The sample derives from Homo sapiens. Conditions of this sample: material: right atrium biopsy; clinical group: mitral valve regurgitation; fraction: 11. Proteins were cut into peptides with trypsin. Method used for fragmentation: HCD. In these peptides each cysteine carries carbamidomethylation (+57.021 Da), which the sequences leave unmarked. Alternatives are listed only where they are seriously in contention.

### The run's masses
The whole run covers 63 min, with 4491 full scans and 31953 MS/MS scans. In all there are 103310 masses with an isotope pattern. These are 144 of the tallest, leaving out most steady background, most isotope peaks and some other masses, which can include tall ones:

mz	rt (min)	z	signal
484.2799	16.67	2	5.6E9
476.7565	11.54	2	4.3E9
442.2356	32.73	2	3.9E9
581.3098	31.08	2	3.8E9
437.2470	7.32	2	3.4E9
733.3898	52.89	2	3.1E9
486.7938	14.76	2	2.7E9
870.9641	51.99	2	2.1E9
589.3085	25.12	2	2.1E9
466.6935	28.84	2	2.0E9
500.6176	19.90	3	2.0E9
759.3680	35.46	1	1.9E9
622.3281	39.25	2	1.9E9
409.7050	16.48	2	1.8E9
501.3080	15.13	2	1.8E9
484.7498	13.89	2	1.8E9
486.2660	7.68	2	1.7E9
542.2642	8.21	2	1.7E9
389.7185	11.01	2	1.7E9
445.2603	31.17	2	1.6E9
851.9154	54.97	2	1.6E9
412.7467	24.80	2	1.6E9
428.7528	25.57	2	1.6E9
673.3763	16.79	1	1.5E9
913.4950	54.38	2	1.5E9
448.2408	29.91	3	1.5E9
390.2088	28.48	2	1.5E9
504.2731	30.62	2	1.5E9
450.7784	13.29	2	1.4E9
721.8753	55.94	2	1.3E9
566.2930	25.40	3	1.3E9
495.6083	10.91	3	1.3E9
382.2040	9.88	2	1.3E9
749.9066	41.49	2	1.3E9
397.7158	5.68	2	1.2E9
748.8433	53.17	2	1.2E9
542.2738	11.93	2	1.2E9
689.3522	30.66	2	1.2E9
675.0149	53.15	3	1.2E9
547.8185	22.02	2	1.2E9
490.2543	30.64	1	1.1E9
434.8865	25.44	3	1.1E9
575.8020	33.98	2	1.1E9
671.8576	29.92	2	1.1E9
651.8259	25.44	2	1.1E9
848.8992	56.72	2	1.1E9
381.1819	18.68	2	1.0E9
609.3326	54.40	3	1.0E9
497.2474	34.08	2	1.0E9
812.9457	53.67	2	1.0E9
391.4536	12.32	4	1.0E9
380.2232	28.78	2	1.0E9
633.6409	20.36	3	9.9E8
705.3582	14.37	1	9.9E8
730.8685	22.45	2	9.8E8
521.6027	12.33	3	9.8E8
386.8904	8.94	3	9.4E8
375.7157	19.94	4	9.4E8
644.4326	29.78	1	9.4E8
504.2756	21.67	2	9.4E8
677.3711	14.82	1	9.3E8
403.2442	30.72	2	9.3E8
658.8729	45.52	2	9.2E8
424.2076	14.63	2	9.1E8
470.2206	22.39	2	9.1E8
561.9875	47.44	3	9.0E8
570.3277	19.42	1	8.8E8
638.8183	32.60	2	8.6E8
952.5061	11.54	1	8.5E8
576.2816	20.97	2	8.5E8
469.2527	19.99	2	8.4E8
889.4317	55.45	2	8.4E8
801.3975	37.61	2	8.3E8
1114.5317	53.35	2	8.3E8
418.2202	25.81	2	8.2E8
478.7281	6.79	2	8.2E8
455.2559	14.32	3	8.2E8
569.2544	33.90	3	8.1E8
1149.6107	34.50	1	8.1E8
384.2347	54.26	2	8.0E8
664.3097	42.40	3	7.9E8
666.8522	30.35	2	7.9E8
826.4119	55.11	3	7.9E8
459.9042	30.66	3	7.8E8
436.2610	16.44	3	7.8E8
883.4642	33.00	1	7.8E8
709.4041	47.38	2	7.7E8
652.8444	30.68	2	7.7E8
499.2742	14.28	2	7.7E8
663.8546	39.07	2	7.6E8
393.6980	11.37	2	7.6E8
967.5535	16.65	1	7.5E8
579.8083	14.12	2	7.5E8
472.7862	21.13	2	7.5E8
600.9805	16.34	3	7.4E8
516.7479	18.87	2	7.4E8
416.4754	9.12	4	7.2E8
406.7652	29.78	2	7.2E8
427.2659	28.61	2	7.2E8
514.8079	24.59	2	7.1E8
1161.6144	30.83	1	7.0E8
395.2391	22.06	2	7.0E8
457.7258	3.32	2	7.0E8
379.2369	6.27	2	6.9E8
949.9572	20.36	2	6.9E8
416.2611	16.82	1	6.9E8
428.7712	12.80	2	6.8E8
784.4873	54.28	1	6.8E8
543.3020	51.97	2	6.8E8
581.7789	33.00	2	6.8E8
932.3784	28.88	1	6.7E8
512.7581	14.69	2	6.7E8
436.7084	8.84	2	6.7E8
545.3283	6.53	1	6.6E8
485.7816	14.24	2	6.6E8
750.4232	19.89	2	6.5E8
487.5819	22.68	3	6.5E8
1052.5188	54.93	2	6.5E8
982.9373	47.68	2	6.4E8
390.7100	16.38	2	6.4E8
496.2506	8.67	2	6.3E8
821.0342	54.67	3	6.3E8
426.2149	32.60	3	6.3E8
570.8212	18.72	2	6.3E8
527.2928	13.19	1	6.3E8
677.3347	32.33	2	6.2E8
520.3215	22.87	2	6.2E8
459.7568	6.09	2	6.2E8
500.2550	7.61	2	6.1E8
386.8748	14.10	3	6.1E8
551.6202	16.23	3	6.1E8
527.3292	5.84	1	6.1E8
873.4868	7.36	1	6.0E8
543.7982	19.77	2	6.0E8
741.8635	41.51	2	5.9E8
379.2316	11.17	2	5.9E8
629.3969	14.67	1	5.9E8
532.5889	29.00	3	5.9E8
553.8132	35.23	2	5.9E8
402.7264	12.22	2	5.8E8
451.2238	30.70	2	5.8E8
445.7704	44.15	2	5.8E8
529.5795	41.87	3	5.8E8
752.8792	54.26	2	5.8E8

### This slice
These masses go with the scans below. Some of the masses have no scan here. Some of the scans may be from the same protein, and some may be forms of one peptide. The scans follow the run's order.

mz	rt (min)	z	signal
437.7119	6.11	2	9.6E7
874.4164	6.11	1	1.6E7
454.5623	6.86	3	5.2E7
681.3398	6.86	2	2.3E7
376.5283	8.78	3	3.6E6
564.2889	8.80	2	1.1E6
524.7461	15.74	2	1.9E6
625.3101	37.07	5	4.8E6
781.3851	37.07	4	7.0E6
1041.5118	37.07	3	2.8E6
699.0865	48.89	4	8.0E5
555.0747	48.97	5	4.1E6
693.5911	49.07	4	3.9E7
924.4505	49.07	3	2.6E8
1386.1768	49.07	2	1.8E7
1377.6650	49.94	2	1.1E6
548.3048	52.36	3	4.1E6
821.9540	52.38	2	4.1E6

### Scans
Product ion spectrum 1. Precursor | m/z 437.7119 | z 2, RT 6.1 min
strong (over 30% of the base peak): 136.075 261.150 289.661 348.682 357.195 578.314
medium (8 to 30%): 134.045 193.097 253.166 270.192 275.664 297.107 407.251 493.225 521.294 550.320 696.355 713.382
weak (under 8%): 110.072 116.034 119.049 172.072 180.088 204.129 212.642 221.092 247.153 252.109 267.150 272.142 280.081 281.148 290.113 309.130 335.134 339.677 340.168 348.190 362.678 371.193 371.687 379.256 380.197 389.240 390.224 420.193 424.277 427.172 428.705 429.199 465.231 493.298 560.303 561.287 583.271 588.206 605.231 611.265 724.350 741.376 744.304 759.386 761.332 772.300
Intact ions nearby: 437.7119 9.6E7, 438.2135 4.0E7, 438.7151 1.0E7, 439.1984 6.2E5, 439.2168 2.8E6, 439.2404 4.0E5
Proposed peptide: LRHNGYD
Probability: 0.99
From: Creatine kinase S-type, mitochondrial (CKMT2, P17540)
Matched peaks: 110.07: H immonium | 116.03: y1-H2O | 134.05: y1 | 136.08: Y immonium | 172.07: internal-NG | 193.10: internal-GY-CO | 221.09: internal-GY | 252.11: internal-HN | 253.17: b2-NH3 | 261.15: b4(2+) | 270.19: b2 | 281.15: b5-NH3(2+) | 289.66: b5(2+) | 297.11: y2 | 309.13: internal-HNG | 335.13: internal-NGY | 362.68: b6-NH3(2+) | 371.19: b6(2+) | 379.26: a3 | 389.24: b3-H2O | 390.22: b3-NH3 | 407.25: b3 | 428.71: precursor-H2O(2+) | 429.20: precursor-NH3(2+) | 465.23: internal-RHNG | 493.30: a4 | 521.29: b4 | 550.32: a5 | 560.30: b5-H2O | 561.29: b5-NH3 | 578.31: b5 | 588.21: y5-NH3 | 605.23: y5 | 713.38: a6 | 724.35: b6-NH3 | 741.38: b6 | 744.30: y6-NH3 | 761.33: y6

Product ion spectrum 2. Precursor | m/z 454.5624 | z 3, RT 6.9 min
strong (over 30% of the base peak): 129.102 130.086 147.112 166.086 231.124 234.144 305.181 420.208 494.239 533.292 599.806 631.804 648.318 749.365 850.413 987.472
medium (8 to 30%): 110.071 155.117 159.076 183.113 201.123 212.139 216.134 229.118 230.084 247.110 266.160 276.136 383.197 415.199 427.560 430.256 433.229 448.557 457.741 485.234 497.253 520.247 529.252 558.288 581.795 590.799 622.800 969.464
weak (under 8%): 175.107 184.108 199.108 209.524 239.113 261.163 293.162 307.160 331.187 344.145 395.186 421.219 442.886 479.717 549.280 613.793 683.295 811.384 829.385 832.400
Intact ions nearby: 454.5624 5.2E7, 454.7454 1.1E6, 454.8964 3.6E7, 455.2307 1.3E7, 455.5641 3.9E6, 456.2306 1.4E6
Proposed peptide: VM(+15.99)KHTTDLDASK
Probability: 0.99
From: Creatine kinase S-type, mitochondrial (CKMT2, P17540)
Matched peaks: 110.07: H immonium | 129.10: y1-H2O | 130.09: y1-NH3 | 147.11: y1 | 159.08: internal-AS | 183.11: b2-CH4SO | 201.12: internal-DL-CO | 216.13: y2-H2O | 229.12: internal-DL | 234.14: y2 | 239.11: internal-HT | 247.11: b2 | 266.16: internal-KH | 276.14: internal-M(+15.99)K | 305.18: y3 | 307.16: b5(2+) | 344.15: internal-DLD | 415.20: b7(2+) | 420.21: y4 | 433.23: precursor-CH4SO(3+) | 448.56: precursor-H2O(3+) | 485.23: y9-H2O(2+) | 494.24: y9(2+) | 520.25: b9-H2O(2+) | 529.25: b9(2+) | 533.29: y5 | 549.28: y10-H2O(2+) | 558.29: y10(2+) | 599.81: y11-CH4SO(2+) | 622.80: y11-H2O(2+) | 631.80: y11(2+) | 648.32: y6 | 749.37: y7 | 829.39: b7 | 832.40: y8-H2O | 850.41: y8 | 969.46: y9-H2O | 987.47: y9

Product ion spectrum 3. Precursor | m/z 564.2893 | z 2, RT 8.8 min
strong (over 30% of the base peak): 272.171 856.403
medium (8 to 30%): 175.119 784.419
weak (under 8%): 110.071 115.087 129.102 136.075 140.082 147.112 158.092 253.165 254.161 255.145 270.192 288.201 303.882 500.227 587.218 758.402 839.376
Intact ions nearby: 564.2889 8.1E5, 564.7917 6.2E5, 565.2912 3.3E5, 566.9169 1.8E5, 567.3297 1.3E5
Proposed peptide: LRHNGYDPR
Probability: 0.90
From: Creatine kinase S-type, mitochondrial (CKMT2, P17540)
Matched peaks: 110.07: H immonium | 136.08: Y immonium | 158.09: y1-NH3 | 175.12: y1 | 253.17: b2-NH3 | 254.16: y2-H2O | 255.15: y2-NH3 | 270.19: b2 | 272.17: y2 | 839.38: b7-NH3 | 856.40: b7

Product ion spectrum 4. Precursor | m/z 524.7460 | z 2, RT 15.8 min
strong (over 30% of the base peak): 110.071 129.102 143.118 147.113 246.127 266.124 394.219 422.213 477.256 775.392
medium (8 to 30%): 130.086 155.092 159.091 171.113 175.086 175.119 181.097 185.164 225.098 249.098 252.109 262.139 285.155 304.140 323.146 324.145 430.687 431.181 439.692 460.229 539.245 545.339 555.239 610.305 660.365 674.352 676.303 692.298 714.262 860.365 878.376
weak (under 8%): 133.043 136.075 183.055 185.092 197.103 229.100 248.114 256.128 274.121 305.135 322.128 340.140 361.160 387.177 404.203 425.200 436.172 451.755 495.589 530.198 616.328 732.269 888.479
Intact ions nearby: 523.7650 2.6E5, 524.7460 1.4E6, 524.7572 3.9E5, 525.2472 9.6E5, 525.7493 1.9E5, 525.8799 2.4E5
Proposed peptide: GIW(+15.99)HNYDK
Probability: 0.70
From: Creatine kinase S-type, mitochondrial (CKMT2, P17540), if the peptide is right
Matched peaks: 110.07: H immonium | 129.10: y1-H2O | 130.09: y1-NH3 | 136.08: Y immonium | 143.12: a2 | 147.11: y1 | 159.09: W immonium | 171.11: b2 | 262.14: y2 | 425.20: y3 | 430.69: y6-H2O(2+) | 431.18: y6-NH3(2+) | 439.69: y6(2+) | 530.20: internal-HNYD | 539.25: y4 | 676.30: y5 | 860.37: y6-H2O | 878.38: y6

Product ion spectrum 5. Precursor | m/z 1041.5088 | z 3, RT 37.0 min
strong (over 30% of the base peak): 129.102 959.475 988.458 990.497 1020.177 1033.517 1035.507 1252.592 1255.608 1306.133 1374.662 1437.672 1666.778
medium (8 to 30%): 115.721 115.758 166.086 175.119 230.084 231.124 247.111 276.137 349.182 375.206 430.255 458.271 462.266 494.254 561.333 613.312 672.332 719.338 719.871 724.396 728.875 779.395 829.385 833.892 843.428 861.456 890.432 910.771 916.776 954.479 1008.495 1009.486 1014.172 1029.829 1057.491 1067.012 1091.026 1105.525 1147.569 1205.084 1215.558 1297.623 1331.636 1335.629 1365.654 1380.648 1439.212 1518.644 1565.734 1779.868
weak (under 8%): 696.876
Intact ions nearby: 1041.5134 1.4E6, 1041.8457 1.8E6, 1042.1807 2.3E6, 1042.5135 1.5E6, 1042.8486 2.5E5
Compared with scan 2, the neutral mass is about 1760.84 Da heavier. Shared peaks include scan 2's b2 and b7. Moved by the same mass, divided by the ion's charge: that scan's y9(2+) to 1374.66 (y24(2+) here).
Proposed peptide: VM(+15.99)KHTTDLDASKITQGQFDEHYVLSSR
Probability: 0.99
From: Creatine kinase S-type, mitochondrial (CKMT2, P17540)
Matched peaks: 175.12: y1 | 247.11: b2 | 276.14: internal-M(+15.99)K | 349.18: y3 | 375.21: b3 | 462.27: y4 | 494.25: b4-H2O | 561.33: y5 | 613.31: b5 | 672.33: b12(2+) | 719.34: y12(2+) | 719.87: b13-H2O(2+) | 724.40: y6 | 728.88: b13(2+) | 779.40: b14(2+) | 829.39: b7 | 833.89: y14(2+) | 843.43: b15(2+) | 861.46: y7 | 890.43: y15(2+) | 916.78: y24(3+) | 954.48: y16(2+) | 959.48: y25(3+) | 990.50: y8 | 1020.18: precursor-CH4SO(3+) | 1033.52: y18(2+) | 1035.51: precursor-H2O(3+) | 1057.49: b9 | 1067.01: b19(2+) | 1091.03: y19(2+) | 1105.53: y9 | 1147.57: y20(2+) | 1205.08: y21(2+) | 1215.56: b11 | 1252.59: y10 | 1255.61: y22(2+) | 1297.62: y23-NH3(2+) | 1306.13: y23(2+) | 1365.65: y24-H2O(2+) | 1374.66: y24(2+) | 1380.65: y11 | 1437.67: y12 | 1565.73: y13 | 1666.78: y14 | 1779.87: y15

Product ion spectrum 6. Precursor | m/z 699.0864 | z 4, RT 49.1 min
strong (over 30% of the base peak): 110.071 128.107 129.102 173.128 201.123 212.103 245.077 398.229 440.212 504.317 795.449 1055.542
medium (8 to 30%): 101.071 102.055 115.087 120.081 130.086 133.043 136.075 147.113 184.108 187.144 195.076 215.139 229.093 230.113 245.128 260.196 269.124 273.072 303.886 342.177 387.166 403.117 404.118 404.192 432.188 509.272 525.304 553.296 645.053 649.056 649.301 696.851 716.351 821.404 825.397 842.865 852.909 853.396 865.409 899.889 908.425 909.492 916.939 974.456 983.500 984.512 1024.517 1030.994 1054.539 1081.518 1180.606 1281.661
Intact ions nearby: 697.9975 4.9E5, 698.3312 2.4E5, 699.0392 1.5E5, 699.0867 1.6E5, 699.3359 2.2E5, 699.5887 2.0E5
Proposed peptide: unknown

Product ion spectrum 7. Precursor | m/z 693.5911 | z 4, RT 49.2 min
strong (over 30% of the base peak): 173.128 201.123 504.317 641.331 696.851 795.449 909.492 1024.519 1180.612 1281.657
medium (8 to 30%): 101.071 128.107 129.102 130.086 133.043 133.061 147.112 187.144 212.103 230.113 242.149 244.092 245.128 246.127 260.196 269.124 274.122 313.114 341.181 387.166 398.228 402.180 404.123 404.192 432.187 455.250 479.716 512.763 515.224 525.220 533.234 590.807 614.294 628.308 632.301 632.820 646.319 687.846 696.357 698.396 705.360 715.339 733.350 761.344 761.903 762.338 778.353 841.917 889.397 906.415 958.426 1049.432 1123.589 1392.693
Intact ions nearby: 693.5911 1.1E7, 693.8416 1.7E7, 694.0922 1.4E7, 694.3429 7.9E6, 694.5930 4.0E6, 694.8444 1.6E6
Proposed peptide: VTPNGYTLDQCIQTGVDNPGHPFIK
Probability: 0.99
From: Creatine kinase S-type, mitochondrial (CKMT2, P17540)
Matched peaks: 101.07: Q immonium | 129.10: y1-H2O | 130.09: y1-NH3 | 133.04: C(cam) immonium | 147.11: y1 | 173.13: a2 | 201.12: b2 | 212.10: internal-PN | 230.11: internal-QT | 242.15: internal-IQ | 244.09: internal-DQ | 245.13: internal-PF | 246.13: internal-CI-CO | 260.20: y2 | 269.12: internal-PNG | 274.12: internal-CI | 398.23: y7(2+) | 402.18: internal-QCI | 404.12: internal-DQC | 432.19: internal-PNGY | 455.25: y8(2+) | 504.32: y4 | 512.76: y9(2+) | 533.23: internal-PNGYT | 590.81: y11(2+) | 614.29: b6-H2O | 632.30: b6 | 632.82: y12-NH3(2+) | 641.33: y12(2+) | 646.32: internal-PNGYTL | 696.36: y13-H2O(2+) | 696.85: y13-NH3(2+) | 698.40: y6 | 705.36: y13(2+) | 715.34: b7-H2O | 733.35: b7 | 761.90: y14(2+) | 795.45: y7 | 841.92: y15(2+) | 909.49: y8 | 1024.52: y9 | 1123.59: y10 | 1180.61: y11 | 1281.66: y12 | 1392.69: y13-NH3

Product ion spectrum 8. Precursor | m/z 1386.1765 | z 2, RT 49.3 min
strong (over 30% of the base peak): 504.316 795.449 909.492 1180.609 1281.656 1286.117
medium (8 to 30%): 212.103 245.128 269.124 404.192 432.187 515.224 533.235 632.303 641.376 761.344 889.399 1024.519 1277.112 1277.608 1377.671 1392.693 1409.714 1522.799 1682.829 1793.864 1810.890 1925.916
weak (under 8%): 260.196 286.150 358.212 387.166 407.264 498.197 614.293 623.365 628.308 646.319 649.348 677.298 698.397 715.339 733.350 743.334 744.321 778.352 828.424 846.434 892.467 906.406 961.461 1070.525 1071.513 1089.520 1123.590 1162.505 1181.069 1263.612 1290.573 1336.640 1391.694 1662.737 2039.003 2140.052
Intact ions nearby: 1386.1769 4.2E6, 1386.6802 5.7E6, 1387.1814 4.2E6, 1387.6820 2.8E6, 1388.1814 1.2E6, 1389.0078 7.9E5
Same neutral mass as scan 7, in a different charge state and at about the same time. Recurring here: scan 7's y4, y6, y7, y8, y9, y10, y11 and y12.
Proposed peptide: VTPNGYTLDQCIQTGVDNPGHPFIK
Probability: 0.99
From: Creatine kinase S-type, mitochondrial (CKMT2, P17540)
Matched peaks: 212.10: internal-PN | 245.13: internal-PF | 260.20: y2 | 269.12: internal-PNG | 358.21: internal-PFI | 407.26: y3 | 432.19: internal-PNGY | 504.32: y4 | 533.24: internal-PNGYT | 614.29: b6-H2O | 632.30: b6 | 641.38: y5 | 646.32: internal-PNGYTL | 649.35: internal-PGHPFI | 698.40: y6 | 715.34: b7-H2O | 733.35: b7 | 795.45: y7 | 828.42: b8-H2O | 846.43: b8 | 892.47: y8-NH3 | 909.49: y8 | 961.46: b9 | 1024.52: y9 | 1070.53: y19(2+) | 1071.51: b10-H2O | 1089.52: b10 | 1123.59: y10 | 1180.61: y11 | 1277.11: y23-H2O(2+) | 1277.61: y23-NH3(2+) | 1281.66: y12 | 1286.12: y23(2+) | 1336.64: y24(2+) | 1377.67: precursor-NH3(2+) | 1391.69: y13-H2O | 1392.69: y13-NH3 | 1409.71: y13 | 1522.80: y14 | 1682.83: y15 | 1793.86: y16-NH3 | 1810.89: y16 | 1925.92: y17 | 2039.00: y18 | 2140.05: y19

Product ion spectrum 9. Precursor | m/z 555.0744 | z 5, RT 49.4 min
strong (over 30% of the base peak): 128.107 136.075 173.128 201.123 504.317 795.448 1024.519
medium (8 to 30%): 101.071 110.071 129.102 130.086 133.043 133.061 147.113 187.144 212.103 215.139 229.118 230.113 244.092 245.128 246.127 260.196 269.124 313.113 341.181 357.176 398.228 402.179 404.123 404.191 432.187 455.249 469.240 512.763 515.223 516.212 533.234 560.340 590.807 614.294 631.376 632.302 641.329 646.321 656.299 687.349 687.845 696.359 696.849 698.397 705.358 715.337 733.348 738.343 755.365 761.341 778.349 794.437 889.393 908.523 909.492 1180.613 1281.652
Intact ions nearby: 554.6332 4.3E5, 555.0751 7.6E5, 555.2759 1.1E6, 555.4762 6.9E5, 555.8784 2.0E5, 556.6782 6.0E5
The same neutral mass as scan 7, at another charge and at about the same time. Shared peaks include scan 7's y8(2+), y9, y9(2+), y11, y11(2+), y12, y12(2+) and y13(2+).
Proposed peptide: VTPNGYTLDQCIQTGVDNPGHPFIK
Probability: 0.99
From: Creatine kinase S-type, mitochondrial (CKMT2, P17540)
Matched peaks: 101.07: Q immonium | 110.07: H immonium | 129.10: y1-H2O | 130.09: y1-NH3 | 133.04: C(cam) immonium | 136.08: Y immonium | 147.11: y1 | 173.13: a2 | 187.14: internal-TL-CO | 201.12: b2 | 212.10: internal-PN | 215.14: internal-TL | 229.12: internal-LD | 230.11: internal-QT | 244.09: internal-DQ | 245.13: internal-PF | 260.20: y2 | 269.12: internal-PNG | 357.18: internal-LDQ | 398.23: y7(2+) | 402.18: internal-QCI | 404.12: internal-DQC | 432.19: internal-PNGY | 455.25: y8(2+) | 469.24: b5 | 504.32: y4 | 512.76: y9(2+) | 533.23: internal-PNGYT | 590.81: y11(2+) | 614.29: b6-H2O | 632.30: b6 | 641.33: y12(2+) | 646.32: internal-PNGYTL | 696.36: y13-H2O(2+) | 696.85: y13-NH3(2+) | 698.40: y6 | 705.36: y13(2+) | 715.34: b7-H2O | 733.35: b7 | 795.45: y7 | 909.49: y8 | 1024.52: y9 | 1180.61: y11 | 1281.65: y12

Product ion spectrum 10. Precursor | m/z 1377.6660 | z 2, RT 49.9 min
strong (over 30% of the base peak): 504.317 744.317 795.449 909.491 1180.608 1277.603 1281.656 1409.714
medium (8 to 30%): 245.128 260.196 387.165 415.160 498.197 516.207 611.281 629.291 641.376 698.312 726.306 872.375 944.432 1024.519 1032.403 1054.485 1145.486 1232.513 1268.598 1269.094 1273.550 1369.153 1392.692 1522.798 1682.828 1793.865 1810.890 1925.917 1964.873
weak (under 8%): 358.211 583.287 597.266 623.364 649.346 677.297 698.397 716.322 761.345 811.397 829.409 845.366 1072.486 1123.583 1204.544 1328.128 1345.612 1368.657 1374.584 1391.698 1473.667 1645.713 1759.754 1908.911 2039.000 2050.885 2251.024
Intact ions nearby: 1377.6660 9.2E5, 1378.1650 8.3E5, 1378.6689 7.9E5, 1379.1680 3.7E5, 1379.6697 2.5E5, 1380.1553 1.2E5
Compared with scan 7, this peptide measures about 17.02 Da lighter. Recurring here: that scan's y4, y6, y7, y8, y9, y10, y11 and y12. Moved by the same mass: that scan's b7 to 716.32.
Proposed peptide: VTPN(-17.03)GYTLDQCIQTGVDNPGHPFIK
Probability: 0.70
From: Creatine kinase S-type, mitochondrial (CKMT2, P17540), if the peptide is right
Matched peaks: 245.13: internal-PF | 260.20: y2 | 358.21: internal-PFI | 415.16: internal-PN(-17.03)GY | 504.32: y4 | 516.21: internal-PN(-17.03)GYT | 597.27: b6-H2O | 629.29: internal-PN(-17.03)GYTL | 641.38: y5 | 649.35: internal-PGHPFI | 698.31: b7-H2O | 698.40: y6 | 716.32: b7 | 795.45: y7 | 811.40: b8-H2O | 829.41: b8 | 909.49: y8 | 944.43: b9 | 1024.52: y9 | 1054.49: b10-H2O | 1072.49: b10 | 1123.58: y10 | 1180.61: y11 | 1232.51: b11 | 1268.60: y23-H2O(2+) | 1269.09: y23-NH3(2+) | 1277.60: y23(2+) | 1281.66: y12 | 1328.13: y24(2+) | 1345.61: b12 | 1368.66: precursor-H2O(2+) | 1369.15: precursor-NH3(2+) | 1391.70: y13-H2O | 1392.69: y13-NH3 | 1409.71: y13 | 1473.67: b13 | 1522.80: y14 | 1682.83: y15 | 1793.87: y16-NH3 | 1810.89: y16 | 1925.92: y17 | 2039.00: y18

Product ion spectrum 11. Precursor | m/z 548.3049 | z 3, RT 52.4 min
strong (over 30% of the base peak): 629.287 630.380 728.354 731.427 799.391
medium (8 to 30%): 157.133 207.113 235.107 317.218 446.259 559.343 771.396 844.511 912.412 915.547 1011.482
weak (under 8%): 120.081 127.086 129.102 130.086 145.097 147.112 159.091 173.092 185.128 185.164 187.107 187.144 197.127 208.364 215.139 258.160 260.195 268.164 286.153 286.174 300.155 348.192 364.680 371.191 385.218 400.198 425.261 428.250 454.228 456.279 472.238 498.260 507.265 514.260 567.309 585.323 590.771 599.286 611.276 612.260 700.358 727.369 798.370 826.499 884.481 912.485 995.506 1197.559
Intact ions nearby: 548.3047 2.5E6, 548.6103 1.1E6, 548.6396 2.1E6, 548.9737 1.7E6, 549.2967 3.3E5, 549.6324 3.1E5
Proposed peptide: REVEN(+0.98)VAITALEGLK
Probability: 0.99
From: Creatine kinase S-type, mitochondrial (CKMT2, P17540)
Matched peaks: 129.10: y1-H2O | 130.09: y1-NH3 | 145.10: internal-TA-CO | 147.11: y1 | 157.13: internal-AI-CO | 173.09: internal-TA | 185.13: internal-AI | 187.14: internal-IT-CO | 197.13: internal-IT-H2O | 215.14: internal-IT | 260.20: y2 | 268.16: internal-AIT-H2O | 286.15: b2 | 286.17: internal-AIT | 300.16: internal-LEG | 317.22: y3 | 364.68: b6(2+) | 371.19: internal-ALEG | 385.22: b3 | 400.20: b7(2+) | 428.25: y4-H2O | 446.26: y4 | 498.26: b9-H2O(2+) | 507.27: b9(2+) | 514.26: b4 | 559.34: y5 | 611.28: b5-H2O | 612.26: b5-NH3 | 629.29: b5 | 630.38: y6 | 700.36: a6 | 728.35: b6 | 731.43: y7 | 771.40: a7 | 799.39: b7 | 826.50: y8-H2O | 844.51: y8 | 915.55: y9 | 995.51: b9-H2O

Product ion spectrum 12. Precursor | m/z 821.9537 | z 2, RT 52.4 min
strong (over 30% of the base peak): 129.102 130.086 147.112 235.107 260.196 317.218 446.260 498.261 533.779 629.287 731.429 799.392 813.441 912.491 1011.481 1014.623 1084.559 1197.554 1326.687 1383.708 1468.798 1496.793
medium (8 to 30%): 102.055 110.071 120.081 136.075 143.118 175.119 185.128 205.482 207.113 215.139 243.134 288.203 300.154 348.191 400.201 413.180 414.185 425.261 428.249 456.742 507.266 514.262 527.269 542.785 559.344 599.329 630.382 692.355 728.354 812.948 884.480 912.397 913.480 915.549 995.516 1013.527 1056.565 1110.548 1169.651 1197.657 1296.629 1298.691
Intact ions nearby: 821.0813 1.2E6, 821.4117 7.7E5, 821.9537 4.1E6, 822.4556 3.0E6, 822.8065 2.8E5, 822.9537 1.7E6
The same neutral mass as scan 11, at another charge and at about the same time. Recurring here: scan 11's y1, y2, y3, y4, y5, y6, y7 and y9.
Proposed peptide: REVEN(+0.98)VAITALEGLK
Probability: 0.99
From: Creatine kinase S-type, mitochondrial (CKMT2, P17540)
Matched peaks: 102.06: E immonium | 129.10: y1-H2O | 130.09: y1-NH3 | 147.11: y1 | 185.13: internal-AI | 215.14: internal-IT | 243.13: internal-LE | 260.20: y2 | 300.15: internal-LEG | 317.22: y3 | 400.20: b7(2+) | 428.25: y4-H2O | 446.26: y4 | 456.74: b8(2+) | 498.26: b9-H2O(2+) | 507.27: b9(2+) | 514.26: b4 | 533.78: b10-H2O(2+) | 542.79: b10(2+) | 559.34: y5 | 599.33: b11(2+) | 629.29: b5 | 630.38: y6 | 692.36: b13(2+) | 728.35: b6 | 731.43: y7 | 799.39: b7 | 812.95: precursor-H2O(2+) | 813.44: precursor-NH3(2+) | 915.55: y9 | 995.52: b9-H2O | 1013.53: b9 | 1014.62: y10 | 1056.57: a10 | 1084.56: b10 | 1298.69: a12 | 1326.69: b12 | 1383.71: b13 | 1468.80: y14-H2O | 1496.79: b14

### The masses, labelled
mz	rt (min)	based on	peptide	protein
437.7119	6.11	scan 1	LRHNGYD	CKMT2
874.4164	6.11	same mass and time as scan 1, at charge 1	LRHNGYD	CKMT2
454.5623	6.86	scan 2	VM(+15.99)KHTTDLDASK	CKMT2
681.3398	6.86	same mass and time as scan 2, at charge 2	VM(+15.99)KHTTDLDASK	CKMT2
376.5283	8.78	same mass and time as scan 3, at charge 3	LRHNGYDPR	CKMT2
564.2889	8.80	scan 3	LRHNGYDPR	CKMT2
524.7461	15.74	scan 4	GIW(+15.99)HNYDK (uncertain)	CKMT2, if the peptide is right
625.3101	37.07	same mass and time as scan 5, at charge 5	VM(+15.99)KHTTDLDASKITQGQFDEHYVLSSR	CKMT2
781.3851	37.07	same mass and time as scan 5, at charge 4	VM(+15.99)KHTTDLDASKITQGQFDEHYVLSSR	CKMT2
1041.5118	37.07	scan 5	VM(+15.99)KHTTDLDASKITQGQFDEHYVLSSR	CKMT2
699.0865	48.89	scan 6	unlabelled	-
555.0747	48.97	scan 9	VTPNGYTLDQCIQTGVDNPGHPFIK	CKMT2
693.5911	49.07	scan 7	VTPNGYTLDQCIQTGVDNPGHPFIK	CKMT2
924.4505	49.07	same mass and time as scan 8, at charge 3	VTPNGYTLDQCIQTGVDNPGHPFIK	CKMT2
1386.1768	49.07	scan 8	VTPNGYTLDQCIQTGVDNPGHPFIK	CKMT2
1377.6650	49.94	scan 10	VTPN(-17.03)GYTLDQCIQTGVDNPGHPFIK (uncertain)	CKMT2, if the peptide is right
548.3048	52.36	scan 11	REVEN(+0.98)VAITALEGLK	CKMT2
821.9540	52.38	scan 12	REVEN(+0.98)VAITALEGLK	CKMT2

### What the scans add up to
- Scans 1, 2, 3, 5, 7, 8, 9, 11 and 12: 6 peptides of Creatine kinase S-type, mitochondrial (CKMT2, P17540). These scans cover residues 80-104, 129-164 and 186-200 of its 419 residues. Scans 4 and 10 may belong here too.